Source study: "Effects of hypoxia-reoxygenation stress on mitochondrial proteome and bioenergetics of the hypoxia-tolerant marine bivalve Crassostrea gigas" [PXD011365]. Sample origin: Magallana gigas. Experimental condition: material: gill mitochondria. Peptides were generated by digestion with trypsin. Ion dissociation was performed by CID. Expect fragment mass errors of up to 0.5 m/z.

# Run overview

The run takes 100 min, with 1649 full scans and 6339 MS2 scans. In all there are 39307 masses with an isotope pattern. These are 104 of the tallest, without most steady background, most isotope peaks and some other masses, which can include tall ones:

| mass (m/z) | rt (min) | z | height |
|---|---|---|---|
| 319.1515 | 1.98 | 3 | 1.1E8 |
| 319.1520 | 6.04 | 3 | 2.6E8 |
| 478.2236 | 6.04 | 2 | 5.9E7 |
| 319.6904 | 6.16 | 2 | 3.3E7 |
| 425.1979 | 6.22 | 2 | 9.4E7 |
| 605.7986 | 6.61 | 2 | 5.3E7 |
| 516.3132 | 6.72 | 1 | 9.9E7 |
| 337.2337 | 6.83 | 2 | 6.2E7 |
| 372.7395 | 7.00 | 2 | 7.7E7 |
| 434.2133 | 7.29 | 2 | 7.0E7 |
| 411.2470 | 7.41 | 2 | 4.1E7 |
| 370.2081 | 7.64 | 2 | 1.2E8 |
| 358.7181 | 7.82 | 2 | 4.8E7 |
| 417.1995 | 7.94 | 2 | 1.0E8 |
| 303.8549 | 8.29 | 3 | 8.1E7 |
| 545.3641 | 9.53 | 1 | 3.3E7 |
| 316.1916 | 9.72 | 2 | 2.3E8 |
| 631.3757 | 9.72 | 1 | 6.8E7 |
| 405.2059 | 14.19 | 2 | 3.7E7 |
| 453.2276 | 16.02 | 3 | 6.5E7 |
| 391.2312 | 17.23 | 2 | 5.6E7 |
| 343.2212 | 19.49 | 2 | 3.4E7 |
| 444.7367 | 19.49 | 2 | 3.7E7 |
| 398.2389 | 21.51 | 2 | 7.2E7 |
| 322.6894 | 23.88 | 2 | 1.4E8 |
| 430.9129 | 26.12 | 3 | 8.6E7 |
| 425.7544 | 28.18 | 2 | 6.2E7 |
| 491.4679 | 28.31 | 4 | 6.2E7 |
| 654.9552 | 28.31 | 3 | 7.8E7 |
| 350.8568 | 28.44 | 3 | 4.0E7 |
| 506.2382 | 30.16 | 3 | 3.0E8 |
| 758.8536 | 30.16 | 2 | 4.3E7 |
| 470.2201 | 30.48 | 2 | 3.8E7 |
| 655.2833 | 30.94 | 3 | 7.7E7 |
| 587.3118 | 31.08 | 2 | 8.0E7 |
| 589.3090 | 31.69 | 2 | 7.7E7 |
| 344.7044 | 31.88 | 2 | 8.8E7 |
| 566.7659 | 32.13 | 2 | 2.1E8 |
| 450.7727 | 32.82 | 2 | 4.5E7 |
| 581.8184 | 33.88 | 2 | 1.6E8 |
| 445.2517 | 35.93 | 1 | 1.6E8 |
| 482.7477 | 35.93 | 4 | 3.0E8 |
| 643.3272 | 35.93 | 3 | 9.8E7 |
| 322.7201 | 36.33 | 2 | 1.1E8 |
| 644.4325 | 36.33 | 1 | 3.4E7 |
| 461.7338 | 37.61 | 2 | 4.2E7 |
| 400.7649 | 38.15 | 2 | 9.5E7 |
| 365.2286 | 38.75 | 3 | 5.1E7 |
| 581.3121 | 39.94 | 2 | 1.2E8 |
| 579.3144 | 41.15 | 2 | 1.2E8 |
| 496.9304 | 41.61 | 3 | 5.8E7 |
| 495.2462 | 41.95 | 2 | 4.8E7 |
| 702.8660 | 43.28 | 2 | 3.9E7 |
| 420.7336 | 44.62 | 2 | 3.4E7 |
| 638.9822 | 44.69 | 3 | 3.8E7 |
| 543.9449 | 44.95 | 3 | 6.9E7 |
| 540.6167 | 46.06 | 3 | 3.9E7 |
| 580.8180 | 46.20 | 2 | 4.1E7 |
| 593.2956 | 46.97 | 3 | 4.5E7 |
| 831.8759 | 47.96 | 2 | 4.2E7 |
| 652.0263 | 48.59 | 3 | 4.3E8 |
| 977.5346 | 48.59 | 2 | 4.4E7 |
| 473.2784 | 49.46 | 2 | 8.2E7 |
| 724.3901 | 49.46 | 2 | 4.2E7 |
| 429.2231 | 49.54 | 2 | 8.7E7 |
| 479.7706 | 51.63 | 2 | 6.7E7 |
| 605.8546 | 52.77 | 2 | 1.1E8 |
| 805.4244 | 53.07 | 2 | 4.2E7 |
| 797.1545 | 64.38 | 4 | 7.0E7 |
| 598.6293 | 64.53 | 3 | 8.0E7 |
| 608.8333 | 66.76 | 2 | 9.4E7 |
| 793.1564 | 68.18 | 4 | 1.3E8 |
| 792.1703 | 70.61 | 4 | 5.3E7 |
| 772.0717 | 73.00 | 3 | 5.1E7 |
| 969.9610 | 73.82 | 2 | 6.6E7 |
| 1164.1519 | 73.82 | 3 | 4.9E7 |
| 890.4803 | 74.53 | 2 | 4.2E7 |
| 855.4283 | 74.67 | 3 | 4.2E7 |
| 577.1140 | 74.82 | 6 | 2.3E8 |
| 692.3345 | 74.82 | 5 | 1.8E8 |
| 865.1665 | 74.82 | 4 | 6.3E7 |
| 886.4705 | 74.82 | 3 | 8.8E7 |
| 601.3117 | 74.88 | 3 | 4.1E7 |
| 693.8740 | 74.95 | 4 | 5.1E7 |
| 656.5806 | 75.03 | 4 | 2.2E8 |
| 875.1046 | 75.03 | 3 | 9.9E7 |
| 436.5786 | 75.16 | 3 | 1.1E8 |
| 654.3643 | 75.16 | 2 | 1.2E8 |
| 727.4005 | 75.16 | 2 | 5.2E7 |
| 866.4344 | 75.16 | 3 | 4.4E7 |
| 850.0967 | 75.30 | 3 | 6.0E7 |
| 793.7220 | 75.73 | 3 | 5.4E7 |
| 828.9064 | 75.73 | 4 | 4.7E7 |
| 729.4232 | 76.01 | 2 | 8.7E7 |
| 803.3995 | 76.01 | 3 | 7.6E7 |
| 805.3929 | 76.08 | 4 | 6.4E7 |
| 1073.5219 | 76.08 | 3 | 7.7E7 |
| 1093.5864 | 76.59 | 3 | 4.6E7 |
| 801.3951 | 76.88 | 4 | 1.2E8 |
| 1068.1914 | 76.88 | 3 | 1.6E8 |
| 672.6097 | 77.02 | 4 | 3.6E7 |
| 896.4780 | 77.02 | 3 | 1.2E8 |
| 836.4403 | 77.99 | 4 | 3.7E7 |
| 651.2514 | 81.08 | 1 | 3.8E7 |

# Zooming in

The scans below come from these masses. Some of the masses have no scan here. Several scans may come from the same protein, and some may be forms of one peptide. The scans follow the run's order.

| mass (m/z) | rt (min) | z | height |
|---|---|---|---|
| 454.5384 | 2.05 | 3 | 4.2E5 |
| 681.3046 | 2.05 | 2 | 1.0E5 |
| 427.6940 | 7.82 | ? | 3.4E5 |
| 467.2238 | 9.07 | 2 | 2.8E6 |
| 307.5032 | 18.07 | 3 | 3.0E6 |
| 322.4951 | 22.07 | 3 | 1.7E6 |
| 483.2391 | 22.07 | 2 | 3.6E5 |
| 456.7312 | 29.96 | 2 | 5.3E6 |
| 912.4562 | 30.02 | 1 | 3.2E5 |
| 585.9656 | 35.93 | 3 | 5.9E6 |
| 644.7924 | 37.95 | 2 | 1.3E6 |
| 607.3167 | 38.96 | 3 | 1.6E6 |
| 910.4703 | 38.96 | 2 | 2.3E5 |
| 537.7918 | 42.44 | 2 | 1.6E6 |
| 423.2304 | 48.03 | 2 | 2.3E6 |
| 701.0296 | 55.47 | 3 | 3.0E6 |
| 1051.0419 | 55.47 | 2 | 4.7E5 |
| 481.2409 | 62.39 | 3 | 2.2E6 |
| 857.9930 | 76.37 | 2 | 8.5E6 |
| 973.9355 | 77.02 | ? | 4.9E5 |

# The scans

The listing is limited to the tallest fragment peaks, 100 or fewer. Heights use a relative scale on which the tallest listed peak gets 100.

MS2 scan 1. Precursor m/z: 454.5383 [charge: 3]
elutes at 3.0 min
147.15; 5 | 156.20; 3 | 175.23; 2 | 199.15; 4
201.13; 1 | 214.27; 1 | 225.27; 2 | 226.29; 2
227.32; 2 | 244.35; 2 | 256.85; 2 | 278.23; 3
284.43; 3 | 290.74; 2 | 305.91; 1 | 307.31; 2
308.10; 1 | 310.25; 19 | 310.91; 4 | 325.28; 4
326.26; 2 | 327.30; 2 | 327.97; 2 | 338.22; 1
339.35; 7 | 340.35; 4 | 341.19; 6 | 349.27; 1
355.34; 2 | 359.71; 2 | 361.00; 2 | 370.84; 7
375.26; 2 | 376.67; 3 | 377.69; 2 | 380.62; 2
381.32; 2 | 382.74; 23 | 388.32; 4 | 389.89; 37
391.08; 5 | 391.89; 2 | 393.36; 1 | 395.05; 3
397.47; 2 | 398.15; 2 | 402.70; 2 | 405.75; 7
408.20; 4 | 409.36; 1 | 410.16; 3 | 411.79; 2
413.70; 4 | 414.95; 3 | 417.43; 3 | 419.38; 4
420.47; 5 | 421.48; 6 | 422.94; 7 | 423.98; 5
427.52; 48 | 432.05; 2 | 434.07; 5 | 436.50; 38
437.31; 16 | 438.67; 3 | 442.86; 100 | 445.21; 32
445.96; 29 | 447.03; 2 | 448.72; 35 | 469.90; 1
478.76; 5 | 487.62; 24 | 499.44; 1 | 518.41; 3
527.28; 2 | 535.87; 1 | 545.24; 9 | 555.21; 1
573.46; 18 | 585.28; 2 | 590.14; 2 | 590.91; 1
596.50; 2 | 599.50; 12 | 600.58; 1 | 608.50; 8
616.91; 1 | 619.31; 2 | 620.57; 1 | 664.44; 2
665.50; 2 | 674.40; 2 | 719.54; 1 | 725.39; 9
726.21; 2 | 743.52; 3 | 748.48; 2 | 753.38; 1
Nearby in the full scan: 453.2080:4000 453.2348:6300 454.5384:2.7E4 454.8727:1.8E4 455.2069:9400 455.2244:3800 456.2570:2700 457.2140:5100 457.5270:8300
Proposed sequence: ESGDKPETM(+15.99)SHK
Confidence in the match: very high, 99%
From: Minor histocompatibility antigen H13 (A0A8W8MIU7, Magallana gigas)
Assignments: y1 +K 147.15 | y5^2 310.25 | y9^2 545.24 | y10^2 +G 573.46 | y10^3 382.74 | b7-H2O 725.39 | b11-H2O^2 599.50 | p-H2O^3 448.72 | b7-H2O 13C 726.21

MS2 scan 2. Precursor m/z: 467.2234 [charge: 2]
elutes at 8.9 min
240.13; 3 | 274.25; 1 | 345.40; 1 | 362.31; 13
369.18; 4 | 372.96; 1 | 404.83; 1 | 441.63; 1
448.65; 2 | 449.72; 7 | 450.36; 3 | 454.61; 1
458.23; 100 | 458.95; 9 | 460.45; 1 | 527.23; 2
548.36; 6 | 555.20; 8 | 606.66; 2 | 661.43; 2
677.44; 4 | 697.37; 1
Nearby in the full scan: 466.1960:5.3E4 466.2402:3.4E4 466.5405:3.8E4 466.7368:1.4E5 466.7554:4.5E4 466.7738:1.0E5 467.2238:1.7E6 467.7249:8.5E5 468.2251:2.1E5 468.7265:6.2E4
Proposed sequence: QQEWSQK
Confidence in the match: moderate, 70%
From: Alpha-mannosidase (A0A8W8ILW0, Magallana gigas), if the peptide is right
Assignments: y3 +SQK 362.31 | y4 +W 548.36 | y5 +E 677.44 | b2-NH3 240.13 | b3-NH3 369.18 | b4-NH3 555.20 | p-H2O^2 458.23

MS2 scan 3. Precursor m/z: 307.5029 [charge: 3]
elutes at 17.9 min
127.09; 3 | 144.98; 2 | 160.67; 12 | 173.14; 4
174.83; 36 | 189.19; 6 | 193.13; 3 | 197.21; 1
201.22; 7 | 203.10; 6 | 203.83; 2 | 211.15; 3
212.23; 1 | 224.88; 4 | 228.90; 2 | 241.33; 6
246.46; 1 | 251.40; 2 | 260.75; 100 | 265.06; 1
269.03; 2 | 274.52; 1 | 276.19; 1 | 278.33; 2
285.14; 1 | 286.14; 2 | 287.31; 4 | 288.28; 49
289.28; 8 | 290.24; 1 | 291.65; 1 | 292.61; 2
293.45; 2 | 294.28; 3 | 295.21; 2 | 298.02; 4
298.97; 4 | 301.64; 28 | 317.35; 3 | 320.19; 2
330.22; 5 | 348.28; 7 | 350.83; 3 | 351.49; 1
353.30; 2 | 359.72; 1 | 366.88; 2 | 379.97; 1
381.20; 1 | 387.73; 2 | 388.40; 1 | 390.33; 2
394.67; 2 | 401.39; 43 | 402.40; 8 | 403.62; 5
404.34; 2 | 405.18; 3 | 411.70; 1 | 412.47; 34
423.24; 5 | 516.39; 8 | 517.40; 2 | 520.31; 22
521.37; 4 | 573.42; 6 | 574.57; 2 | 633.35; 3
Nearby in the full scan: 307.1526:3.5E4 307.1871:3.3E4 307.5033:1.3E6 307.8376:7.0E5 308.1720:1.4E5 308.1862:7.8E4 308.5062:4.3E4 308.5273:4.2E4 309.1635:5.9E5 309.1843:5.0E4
Proposed sequence: LSM(+15.99)GDILR
Confidence in the match: low, 45%
Could also be: LSM(+15.99)GDLLR, low, 45%
From: adenylate kinase (A0A8W8KNB0, Magallana gigas)
Assignments, assuming the first: y2 +LR 288.28 | y3 +I 401.39 | y4 +D 516.39 | y5 +G 573.42 | y5^2 287.31 | b2 +LS 201.22 | b3 +M(+15.99) 348.28 | b3^2 174.83 | b4 +G 405.18 | b5 +D 520.31 | b5^2 260.75 | b6 +I 633.35 | b3-H2O 330.22 | p-H2O^3 301.64 | y3 13C 402.40 | y4 13C 517.40 | b5 13C 521.37 | y5 13C 574.57

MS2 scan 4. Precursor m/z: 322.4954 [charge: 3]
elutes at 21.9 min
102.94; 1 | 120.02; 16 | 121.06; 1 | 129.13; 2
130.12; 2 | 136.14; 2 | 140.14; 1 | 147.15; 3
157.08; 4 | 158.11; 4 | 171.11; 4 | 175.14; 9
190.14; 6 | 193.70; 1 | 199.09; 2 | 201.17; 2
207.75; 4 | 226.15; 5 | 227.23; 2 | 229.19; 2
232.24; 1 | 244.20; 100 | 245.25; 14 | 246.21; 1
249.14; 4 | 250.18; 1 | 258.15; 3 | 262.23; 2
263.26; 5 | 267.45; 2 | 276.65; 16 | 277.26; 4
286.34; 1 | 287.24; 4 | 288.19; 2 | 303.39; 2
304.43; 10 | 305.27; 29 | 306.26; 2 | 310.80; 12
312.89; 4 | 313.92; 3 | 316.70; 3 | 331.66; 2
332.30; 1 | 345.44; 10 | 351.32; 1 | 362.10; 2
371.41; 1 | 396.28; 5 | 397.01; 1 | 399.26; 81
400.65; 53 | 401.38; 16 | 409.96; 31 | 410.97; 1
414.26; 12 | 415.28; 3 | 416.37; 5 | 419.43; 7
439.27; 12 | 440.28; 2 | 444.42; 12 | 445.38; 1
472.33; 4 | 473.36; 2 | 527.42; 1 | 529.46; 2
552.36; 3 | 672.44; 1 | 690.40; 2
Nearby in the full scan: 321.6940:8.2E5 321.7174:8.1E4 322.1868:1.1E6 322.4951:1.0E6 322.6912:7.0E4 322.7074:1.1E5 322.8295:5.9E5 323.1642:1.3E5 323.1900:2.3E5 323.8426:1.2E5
Proposed sequence: FEHIYEK
Confidence in the match: very high, 98%
From: Alpha-mannosidase (A0A8W8ILW0, Magallana gigas)
Assignments: y1 +K 147.15 | y3 +YE 439.27 | y4 +I 552.36 | y4^2 276.65 | y5^2 +H 345.44 | y6^2 +E 409.96 | b2 +FE 277.26 | b3 +H 414.26 | y1-H2O 129.13 | b3-H2O 396.28 | a2 249.14 | Imm-F 120.02 | b3 13C 415.28 | y3 13C 440.28

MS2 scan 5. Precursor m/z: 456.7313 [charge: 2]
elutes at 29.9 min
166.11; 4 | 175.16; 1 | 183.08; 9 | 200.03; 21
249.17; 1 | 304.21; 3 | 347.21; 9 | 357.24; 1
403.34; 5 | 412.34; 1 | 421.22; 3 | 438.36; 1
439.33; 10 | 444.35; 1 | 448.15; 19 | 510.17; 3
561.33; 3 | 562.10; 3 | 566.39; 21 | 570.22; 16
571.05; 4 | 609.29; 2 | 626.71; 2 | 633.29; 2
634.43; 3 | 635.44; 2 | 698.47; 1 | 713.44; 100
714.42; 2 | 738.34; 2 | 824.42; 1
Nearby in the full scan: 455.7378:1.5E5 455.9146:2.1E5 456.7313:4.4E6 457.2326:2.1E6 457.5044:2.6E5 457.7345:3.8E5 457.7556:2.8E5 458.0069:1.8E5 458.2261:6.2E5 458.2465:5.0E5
Proposed sequence: AQFYVER
Confidence in the match: very high, 99%
From: Prohibitin (A0A8W8K0N9, Magallana gigas)
Assignments: y1 +R 175.16 | y2 +E 304.21 | y3 +V 403.34 | y4 +Y 566.39 | y5 +F 713.44 | y6^2 +Q 421.22 | b2 +AQ 200.03 | b3 +F 347.21 | b4 +Y 510.17 | b5 +V 609.29 | b6 +E 738.34 | b2-NH3 183.08 | y5 13C 714.42

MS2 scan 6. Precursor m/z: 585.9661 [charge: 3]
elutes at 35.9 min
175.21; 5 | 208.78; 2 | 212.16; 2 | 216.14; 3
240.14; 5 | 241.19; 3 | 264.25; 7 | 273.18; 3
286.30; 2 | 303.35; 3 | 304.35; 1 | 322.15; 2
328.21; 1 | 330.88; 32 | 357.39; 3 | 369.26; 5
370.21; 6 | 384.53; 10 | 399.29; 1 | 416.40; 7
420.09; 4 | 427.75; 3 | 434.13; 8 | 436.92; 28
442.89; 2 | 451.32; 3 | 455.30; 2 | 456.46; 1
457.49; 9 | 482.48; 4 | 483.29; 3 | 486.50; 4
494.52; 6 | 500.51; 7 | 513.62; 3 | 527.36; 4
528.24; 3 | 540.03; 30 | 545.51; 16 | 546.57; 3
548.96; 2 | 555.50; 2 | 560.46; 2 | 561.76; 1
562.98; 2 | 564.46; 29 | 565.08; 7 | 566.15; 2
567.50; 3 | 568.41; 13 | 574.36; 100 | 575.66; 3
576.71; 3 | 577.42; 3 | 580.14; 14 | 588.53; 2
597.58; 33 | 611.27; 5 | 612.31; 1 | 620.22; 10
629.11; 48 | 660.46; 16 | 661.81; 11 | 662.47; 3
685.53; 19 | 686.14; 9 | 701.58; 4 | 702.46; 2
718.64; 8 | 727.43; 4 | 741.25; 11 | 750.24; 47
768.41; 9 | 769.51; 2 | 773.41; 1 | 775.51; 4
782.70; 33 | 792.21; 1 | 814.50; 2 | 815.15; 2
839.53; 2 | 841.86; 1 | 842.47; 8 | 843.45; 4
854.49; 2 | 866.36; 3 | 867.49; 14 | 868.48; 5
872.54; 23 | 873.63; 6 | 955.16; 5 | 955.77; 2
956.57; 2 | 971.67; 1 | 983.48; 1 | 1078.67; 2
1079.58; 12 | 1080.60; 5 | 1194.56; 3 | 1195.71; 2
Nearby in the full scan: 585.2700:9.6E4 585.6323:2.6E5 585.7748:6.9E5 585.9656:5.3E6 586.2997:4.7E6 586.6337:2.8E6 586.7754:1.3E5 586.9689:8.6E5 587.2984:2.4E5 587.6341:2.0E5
Proposed sequence: RPNIQEQGGDVKNGDK via the M+1 peak
Confidence in the match: low, 50%
From: Uncharacterized protein (CGI_10019612, K1Q3E4, Magallana gigas), if the peptide is right
Assignments: y6 660.46 | y6^2 330.88 | y7 +D 775.51 | b7 866.36 | b11 1194.56 | b11^2 597.58 | b12^2 +K 661.81 | b13^2 +N 718.64 | y13-H2O^2 685.53 | b11 13C 1195.71

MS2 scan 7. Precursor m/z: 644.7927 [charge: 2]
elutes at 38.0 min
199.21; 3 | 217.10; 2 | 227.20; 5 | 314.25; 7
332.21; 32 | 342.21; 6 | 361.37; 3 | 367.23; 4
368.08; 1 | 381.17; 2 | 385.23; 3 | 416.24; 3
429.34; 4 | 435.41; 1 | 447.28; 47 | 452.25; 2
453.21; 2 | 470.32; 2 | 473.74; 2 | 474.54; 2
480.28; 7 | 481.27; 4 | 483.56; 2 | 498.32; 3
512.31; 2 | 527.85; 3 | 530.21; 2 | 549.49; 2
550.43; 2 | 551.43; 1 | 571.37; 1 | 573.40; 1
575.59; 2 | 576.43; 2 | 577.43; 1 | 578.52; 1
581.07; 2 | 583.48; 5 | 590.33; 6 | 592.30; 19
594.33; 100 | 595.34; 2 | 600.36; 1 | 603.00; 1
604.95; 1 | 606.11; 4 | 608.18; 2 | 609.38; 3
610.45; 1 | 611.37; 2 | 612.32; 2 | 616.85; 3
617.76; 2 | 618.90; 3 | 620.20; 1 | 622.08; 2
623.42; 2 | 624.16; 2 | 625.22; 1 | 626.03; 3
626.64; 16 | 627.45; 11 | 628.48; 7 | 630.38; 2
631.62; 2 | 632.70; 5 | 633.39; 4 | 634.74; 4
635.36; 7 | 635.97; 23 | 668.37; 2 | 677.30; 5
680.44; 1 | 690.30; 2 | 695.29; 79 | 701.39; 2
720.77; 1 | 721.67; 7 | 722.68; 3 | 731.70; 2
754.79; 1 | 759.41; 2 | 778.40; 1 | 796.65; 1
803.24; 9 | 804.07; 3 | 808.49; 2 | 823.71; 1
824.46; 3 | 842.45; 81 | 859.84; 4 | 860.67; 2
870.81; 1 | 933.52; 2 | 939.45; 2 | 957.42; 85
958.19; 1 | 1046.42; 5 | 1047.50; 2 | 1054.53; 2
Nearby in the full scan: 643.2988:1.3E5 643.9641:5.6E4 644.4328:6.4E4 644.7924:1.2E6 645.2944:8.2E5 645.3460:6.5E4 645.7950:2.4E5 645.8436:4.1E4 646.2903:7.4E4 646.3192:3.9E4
Proposed sequence: HTQNITFDPES
Confidence in the match: very high, 99%
From: Band 7 domain-containing protein (A0A8W8HWV7, Magallana gigas)
Assignments: y3 +PES 332.21 | y4 +D 447.28 | y6 +TF 695.29 | y7 +I 808.49 | b3 +HTQ 367.23 | b4 +N 481.27 | b7 +ITF 842.45 | b8 +D 957.42 | b9 +P 1054.53 | b10^2 +E 592.30 | y3-H2O 314.25 | b7-H2O 824.46 | y5 or b5 594.33 | p-H2O^2 635.97 | b3 13C 368.08

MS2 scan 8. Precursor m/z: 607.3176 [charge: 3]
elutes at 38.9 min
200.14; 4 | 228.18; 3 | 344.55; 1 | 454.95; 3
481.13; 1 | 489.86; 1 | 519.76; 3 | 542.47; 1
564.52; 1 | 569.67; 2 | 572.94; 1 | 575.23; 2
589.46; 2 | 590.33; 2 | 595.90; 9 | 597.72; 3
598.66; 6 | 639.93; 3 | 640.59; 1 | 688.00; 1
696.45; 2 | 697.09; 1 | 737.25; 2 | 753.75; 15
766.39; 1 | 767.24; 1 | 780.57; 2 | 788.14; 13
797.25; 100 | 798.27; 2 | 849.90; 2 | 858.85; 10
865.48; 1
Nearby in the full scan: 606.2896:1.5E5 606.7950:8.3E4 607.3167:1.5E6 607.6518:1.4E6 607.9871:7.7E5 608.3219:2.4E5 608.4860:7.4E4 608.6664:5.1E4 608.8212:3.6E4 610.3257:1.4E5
Proposed sequence: NLSNLEQIKSETAGSTK
Confidence in the match: very high, 99%
From: Band 7 domain-containing protein (A0A8W8HWV7, Magallana gigas)
Assignments: y9^2 454.95 | y12^2 +EQI 639.93 | y14^2 +NL 753.75 | y15^2 +S 797.25 | b2 +NL 228.18 | y15-H2O^2 788.14 | a2 200.14

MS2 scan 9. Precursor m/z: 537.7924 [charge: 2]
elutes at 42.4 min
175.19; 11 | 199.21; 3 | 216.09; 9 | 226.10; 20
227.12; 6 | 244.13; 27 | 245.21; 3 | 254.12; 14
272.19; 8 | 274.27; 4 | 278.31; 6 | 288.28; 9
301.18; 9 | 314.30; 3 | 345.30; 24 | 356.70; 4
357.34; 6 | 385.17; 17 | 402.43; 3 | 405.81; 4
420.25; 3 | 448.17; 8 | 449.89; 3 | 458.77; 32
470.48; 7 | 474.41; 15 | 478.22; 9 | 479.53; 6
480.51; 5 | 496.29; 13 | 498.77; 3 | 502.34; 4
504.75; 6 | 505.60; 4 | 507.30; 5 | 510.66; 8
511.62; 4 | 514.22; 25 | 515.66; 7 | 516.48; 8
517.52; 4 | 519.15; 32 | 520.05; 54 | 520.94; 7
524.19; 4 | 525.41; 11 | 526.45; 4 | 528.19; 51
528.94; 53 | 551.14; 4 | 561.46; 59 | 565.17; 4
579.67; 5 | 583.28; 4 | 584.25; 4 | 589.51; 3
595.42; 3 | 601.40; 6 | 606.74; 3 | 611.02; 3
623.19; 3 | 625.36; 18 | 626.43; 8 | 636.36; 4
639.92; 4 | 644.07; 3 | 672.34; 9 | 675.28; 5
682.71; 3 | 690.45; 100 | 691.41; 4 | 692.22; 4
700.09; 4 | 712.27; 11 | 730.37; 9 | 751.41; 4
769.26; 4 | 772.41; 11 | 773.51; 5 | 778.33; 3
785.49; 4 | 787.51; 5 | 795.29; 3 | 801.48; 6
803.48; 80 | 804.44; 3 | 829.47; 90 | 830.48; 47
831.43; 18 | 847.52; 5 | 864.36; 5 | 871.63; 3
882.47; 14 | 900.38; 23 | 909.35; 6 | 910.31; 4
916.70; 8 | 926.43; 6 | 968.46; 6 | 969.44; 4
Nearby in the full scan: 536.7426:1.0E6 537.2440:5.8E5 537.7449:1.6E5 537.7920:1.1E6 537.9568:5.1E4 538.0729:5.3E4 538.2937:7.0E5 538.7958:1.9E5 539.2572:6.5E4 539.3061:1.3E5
Proposed sequence: ASILESEGIR
Confidence in the match: very high, 99%
From: Band 7 domain-containing protein (A0A8W8HWV7, Magallana gigas)
Assignments: y1 +R 175.19 | y2 +I 288.28 | y3 +G 345.30 | y4 +E 474.41 | y5 +S 561.46 | y6 +E 690.45 | y7 +L 803.48 | y8 +I 916.70 | y8^2 458.77 | b3 +ASI 272.19 | b4 +L 385.17 | b5 +E 514.22 | b6 +S 601.40 | b7 +E 730.37 | b8 +G 787.51 | b9 +I 900.38 | y6-H2O 672.34 | y7-H2O 785.49 | b3-H2O 254.12 | b5-H2O 496.29 | b6-H2O 583.28 | b7-H2O 712.27 | b9-H2O 882.47 | a3 244.13 | a4 357.34 | p-H2O^2 528.94 | y6 13C 691.41 | y7 13C 804.44

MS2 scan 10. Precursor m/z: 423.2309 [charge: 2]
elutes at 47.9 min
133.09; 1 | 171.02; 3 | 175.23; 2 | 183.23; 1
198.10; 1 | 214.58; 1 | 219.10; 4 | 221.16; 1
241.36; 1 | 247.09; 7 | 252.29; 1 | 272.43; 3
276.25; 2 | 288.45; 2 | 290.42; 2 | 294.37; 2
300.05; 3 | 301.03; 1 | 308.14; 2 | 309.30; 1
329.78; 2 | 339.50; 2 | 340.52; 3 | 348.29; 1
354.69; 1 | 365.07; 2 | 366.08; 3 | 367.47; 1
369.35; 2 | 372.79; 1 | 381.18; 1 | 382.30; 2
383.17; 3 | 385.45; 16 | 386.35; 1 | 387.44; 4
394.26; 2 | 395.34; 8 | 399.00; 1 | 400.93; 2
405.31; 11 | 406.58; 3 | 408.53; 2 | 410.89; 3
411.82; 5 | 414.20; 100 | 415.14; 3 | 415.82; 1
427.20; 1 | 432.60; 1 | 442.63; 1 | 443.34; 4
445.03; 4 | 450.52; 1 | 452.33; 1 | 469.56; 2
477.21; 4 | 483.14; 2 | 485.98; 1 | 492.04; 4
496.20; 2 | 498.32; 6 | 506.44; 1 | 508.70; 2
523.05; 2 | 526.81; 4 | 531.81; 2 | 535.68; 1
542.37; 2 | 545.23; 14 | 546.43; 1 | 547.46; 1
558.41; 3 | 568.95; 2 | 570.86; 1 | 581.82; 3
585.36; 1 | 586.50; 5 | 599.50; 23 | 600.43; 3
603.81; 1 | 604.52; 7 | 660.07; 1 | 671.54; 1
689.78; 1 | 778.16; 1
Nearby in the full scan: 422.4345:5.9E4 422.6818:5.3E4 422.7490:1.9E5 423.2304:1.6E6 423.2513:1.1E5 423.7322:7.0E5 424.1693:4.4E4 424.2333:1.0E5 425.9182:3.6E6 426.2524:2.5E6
Proposed sequence: DMTLPLR
Confidence in the match: moderate, 75%
From: Band 7 domain-containing protein (A0A8W8HWV7, Magallana gigas), if the peptide is right
Assignments: y3 +PLR 385.45 | y4 +L 498.32 | y5 +T 599.50 | b2 +DM 247.09 | b5 +TLP 558.41 | b4-H2O 443.34 | a2 219.10 | p-H2O^2 414.20 | y3 13C 386.35 | y5 13C 600.43

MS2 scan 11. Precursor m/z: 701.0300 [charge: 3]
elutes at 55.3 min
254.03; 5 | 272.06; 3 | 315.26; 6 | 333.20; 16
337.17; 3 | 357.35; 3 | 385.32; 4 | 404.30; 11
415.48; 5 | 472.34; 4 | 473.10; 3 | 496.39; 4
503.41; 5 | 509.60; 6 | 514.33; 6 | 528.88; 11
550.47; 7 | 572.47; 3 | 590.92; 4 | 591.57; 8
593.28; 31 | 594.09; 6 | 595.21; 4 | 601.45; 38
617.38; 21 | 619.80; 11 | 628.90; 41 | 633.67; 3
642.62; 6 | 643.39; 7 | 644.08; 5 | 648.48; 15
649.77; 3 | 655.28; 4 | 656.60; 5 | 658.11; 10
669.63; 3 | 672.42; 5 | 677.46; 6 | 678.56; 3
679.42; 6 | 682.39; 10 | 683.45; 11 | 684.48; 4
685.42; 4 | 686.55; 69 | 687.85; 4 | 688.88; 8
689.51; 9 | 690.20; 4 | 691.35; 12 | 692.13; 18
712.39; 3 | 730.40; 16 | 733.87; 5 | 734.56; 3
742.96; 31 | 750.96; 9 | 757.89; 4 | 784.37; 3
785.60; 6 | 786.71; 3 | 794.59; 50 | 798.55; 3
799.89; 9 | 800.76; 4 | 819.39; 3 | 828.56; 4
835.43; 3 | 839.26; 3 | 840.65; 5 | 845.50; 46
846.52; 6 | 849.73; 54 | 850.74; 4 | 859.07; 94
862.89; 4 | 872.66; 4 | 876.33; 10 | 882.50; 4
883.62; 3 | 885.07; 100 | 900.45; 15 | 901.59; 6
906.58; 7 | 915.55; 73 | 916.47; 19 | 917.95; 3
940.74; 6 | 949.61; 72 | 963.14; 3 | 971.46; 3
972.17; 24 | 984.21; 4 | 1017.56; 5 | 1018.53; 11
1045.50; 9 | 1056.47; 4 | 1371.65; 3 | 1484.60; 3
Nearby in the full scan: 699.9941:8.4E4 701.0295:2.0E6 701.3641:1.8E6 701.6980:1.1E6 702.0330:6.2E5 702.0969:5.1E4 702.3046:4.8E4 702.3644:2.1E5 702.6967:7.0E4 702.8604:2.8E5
Against scan 9, the neutral mass is about 1026.50 Da heavier. The peaks in common include scan 9's b4, b5 and b9. Shifted by that mass, divided by the ion's charge: that scan's y8^2 to 972.17 (y18^2 here).
Proposed sequence: ASILESEGIREADINVAEGK
Confidence in the match: very high, 99%
From: Band 7 domain-containing protein (A0A8W8HWV7, Magallana gigas)
Assignments: y3 +EGK 333.20 | y4 +A 404.30 | y5 +V 503.41 | y6 +N 617.38 | y8 +DI 845.50 | y9 +A 916.47 | y10 +E 1045.50 | y12^2 +IR 658.11 | y14^2 +EG 750.96 | y15^2 +S 794.59 | y16^2 +E 859.07 | y17^2 +L 915.55 | y18^2 +I 972.17 | y18^3 648.48 | b4 385.32 | b5 +E 514.33 | b9 900.45 | b10^2 +R 528.88 | b11^2 +E 593.28 | b12^2 +A 628.90 | b14^2 +DI 742.96 | b15^2 +N 799.89 | b16^2 +V 849.73 | b17^2 +A 885.07 | b18^2 +E 949.61 | y3-H2O 315.26 | b5-H2O 496.39 | b9-H2O 882.50 | b12-H2O^2 619.80 | y11^2 or b6 601.45 | y13^2 or b13^2 686.55 | y7 or b7 730.40 | b17-H2O^2 or b17-NH3^2 876.33 | y8 13C 846.52 | b9 13C 901.59

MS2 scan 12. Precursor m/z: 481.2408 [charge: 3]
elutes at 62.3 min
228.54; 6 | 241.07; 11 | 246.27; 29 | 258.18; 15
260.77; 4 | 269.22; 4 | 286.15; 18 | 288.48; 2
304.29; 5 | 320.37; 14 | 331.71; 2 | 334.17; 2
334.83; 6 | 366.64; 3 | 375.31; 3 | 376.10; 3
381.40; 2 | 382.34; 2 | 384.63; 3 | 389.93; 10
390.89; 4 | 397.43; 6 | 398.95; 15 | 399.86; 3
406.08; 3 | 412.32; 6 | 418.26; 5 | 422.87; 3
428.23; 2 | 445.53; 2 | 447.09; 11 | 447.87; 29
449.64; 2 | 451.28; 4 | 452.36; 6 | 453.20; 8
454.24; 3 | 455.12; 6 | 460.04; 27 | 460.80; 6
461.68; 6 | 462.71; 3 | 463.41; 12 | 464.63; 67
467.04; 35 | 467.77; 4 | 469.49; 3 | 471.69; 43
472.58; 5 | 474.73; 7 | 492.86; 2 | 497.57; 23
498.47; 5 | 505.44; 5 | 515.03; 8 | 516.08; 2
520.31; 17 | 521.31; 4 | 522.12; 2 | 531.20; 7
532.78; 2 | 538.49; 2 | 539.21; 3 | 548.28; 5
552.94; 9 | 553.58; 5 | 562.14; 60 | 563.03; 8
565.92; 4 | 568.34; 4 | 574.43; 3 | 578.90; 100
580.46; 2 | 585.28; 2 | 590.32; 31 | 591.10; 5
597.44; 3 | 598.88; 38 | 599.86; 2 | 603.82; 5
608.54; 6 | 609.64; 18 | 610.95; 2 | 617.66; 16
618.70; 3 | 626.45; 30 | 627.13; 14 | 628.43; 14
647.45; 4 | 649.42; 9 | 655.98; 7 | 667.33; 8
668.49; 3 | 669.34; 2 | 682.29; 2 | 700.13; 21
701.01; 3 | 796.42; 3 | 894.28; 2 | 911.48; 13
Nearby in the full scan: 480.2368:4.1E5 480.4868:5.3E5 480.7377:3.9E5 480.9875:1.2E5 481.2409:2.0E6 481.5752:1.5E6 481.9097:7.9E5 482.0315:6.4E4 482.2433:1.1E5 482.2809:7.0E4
Proposed sequence: WVFDPEHGIDVK
Confidence in the match: very high, 99%
From: Failed axon connections-like protein (CGI_10004518, K1Q2C5, Magallana gigas)
Assignments: y2 +VK 246.27 | y8^2 447.87 | y10^2 +FD 578.90 | y11^2 +V 628.43 | b2 +WV 286.15 | b4 +FD 548.28 | b7 +PEH 911.48 | b10^2 +GID 598.88 | a2 258.18 | a4 520.31

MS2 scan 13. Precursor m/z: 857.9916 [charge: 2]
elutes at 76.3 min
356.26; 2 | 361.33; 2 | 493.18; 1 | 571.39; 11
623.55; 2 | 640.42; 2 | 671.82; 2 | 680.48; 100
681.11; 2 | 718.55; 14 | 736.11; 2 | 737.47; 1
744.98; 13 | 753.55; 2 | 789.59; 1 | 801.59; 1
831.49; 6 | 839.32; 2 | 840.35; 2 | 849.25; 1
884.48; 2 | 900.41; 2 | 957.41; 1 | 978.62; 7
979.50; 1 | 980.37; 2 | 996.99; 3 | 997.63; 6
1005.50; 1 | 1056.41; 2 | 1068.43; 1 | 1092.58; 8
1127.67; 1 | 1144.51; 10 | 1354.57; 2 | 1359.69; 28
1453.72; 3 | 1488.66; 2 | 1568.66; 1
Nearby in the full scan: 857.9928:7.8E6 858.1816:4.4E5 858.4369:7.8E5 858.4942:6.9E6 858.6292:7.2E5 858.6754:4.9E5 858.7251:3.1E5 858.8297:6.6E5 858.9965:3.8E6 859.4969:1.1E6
Proposed sequence: ILEPGLNFIFPIVDK
Confidence in the match: very high, 99%
From: Band 7 domain-containing protein (A0A8W8HWV7, Magallana gigas)
Assignments: y5 571.39 | y6 +F 718.55 | y7 +I 831.49 | y8 +F 978.62 | y9 +N 1092.58 | y12 +PGL 1359.69 | y12^2 680.48 | y13^2 +E 744.98 | b7 737.47 | b8 +F 884.48 | b9 +I 997.63 | b10 +F 1144.51 | b12 +PI 1354.57 | b13 +V 1453.72 | y13-H2O^2 736.11

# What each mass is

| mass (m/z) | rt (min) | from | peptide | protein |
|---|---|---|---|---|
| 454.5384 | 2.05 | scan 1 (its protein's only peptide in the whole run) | ESGDKPETM(+15.99)SHK | Minor histocompatibility antigen H13 (A0A8W8MIU7) (rests on one peptide) |
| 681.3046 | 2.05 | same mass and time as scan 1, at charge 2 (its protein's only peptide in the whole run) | ESGDKPETM(+15.99)SHK | Minor histocompatibility antigen H13 (A0A8W8MIU7) (rests on one peptide) |
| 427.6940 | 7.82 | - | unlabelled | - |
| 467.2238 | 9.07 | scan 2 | QQEWSQK (uncertain) | Alpha-mannosidase (A0A8W8ILW0), if the peptide is right |
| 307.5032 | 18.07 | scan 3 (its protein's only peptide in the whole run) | LSM(+15.99)GDILR (I or L uncertain) | adenylate kinase (A0A8W8KNB0) (rests on one peptide) |
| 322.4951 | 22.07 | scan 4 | FEHIYEK | Alpha-mannosidase (A0A8W8ILW0) |
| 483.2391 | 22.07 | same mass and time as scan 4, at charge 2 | FEHIYEK | Alpha-mannosidase (A0A8W8ILW0) |
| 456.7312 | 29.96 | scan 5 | AQFYVER | Prohibitin (A0A8W8K0N9) |
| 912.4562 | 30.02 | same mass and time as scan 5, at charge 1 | AQFYVER | Prohibitin (A0A8W8K0N9) |
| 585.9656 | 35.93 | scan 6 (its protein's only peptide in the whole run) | RPNIQEQGGDVKNGDK via the M+1 peak (uncertain) | Uncharacterized protein (K1Q3E4), if the peptide is right (rests on one peptide) |
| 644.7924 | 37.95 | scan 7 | HTQNITFDPES | Band 7 domain-containing protein (A0A8W8HWV7) |
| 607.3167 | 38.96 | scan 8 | NLSNLEQIKSETAGSTK | Band 7 domain-containing protein (A0A8W8HWV7) |
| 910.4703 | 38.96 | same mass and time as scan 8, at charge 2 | NLSNLEQIKSETAGSTK | Band 7 domain-containing protein (A0A8W8HWV7) |
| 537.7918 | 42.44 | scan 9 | ASILESEGIR | Band 7 domain-containing protein (A0A8W8HWV7) |
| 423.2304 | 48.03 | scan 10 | DMTLPLR (uncertain) | Band 7 domain-containing protein (A0A8W8HWV7), if the peptide is right |
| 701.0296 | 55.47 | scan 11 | ASILESEGIREADINVAEGK | Band 7 domain-containing protein (A0A8W8HWV7) |
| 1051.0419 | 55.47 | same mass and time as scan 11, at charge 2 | ASILESEGIREADINVAEGK | Band 7 domain-containing protein (A0A8W8HWV7) |
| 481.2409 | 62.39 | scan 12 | WVFDPEHGIDVK | Failed axon connections-like protein (K1Q2C5) |
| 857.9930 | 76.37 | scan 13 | ILEPGLNFIFPIVDK | Band 7 domain-containing protein (A0A8W8HWV7) |
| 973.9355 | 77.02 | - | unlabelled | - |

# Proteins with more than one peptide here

- Scans 7, 8, 9, 11 and 13: 5 peptides of Band 7 domain-containing protein (A0A8W8HWV7, Magallana gigas). These scans cover residues 73-87, 217-236, 333-349 and 351-361 of its 361 residues. Scan 10 may belong here too.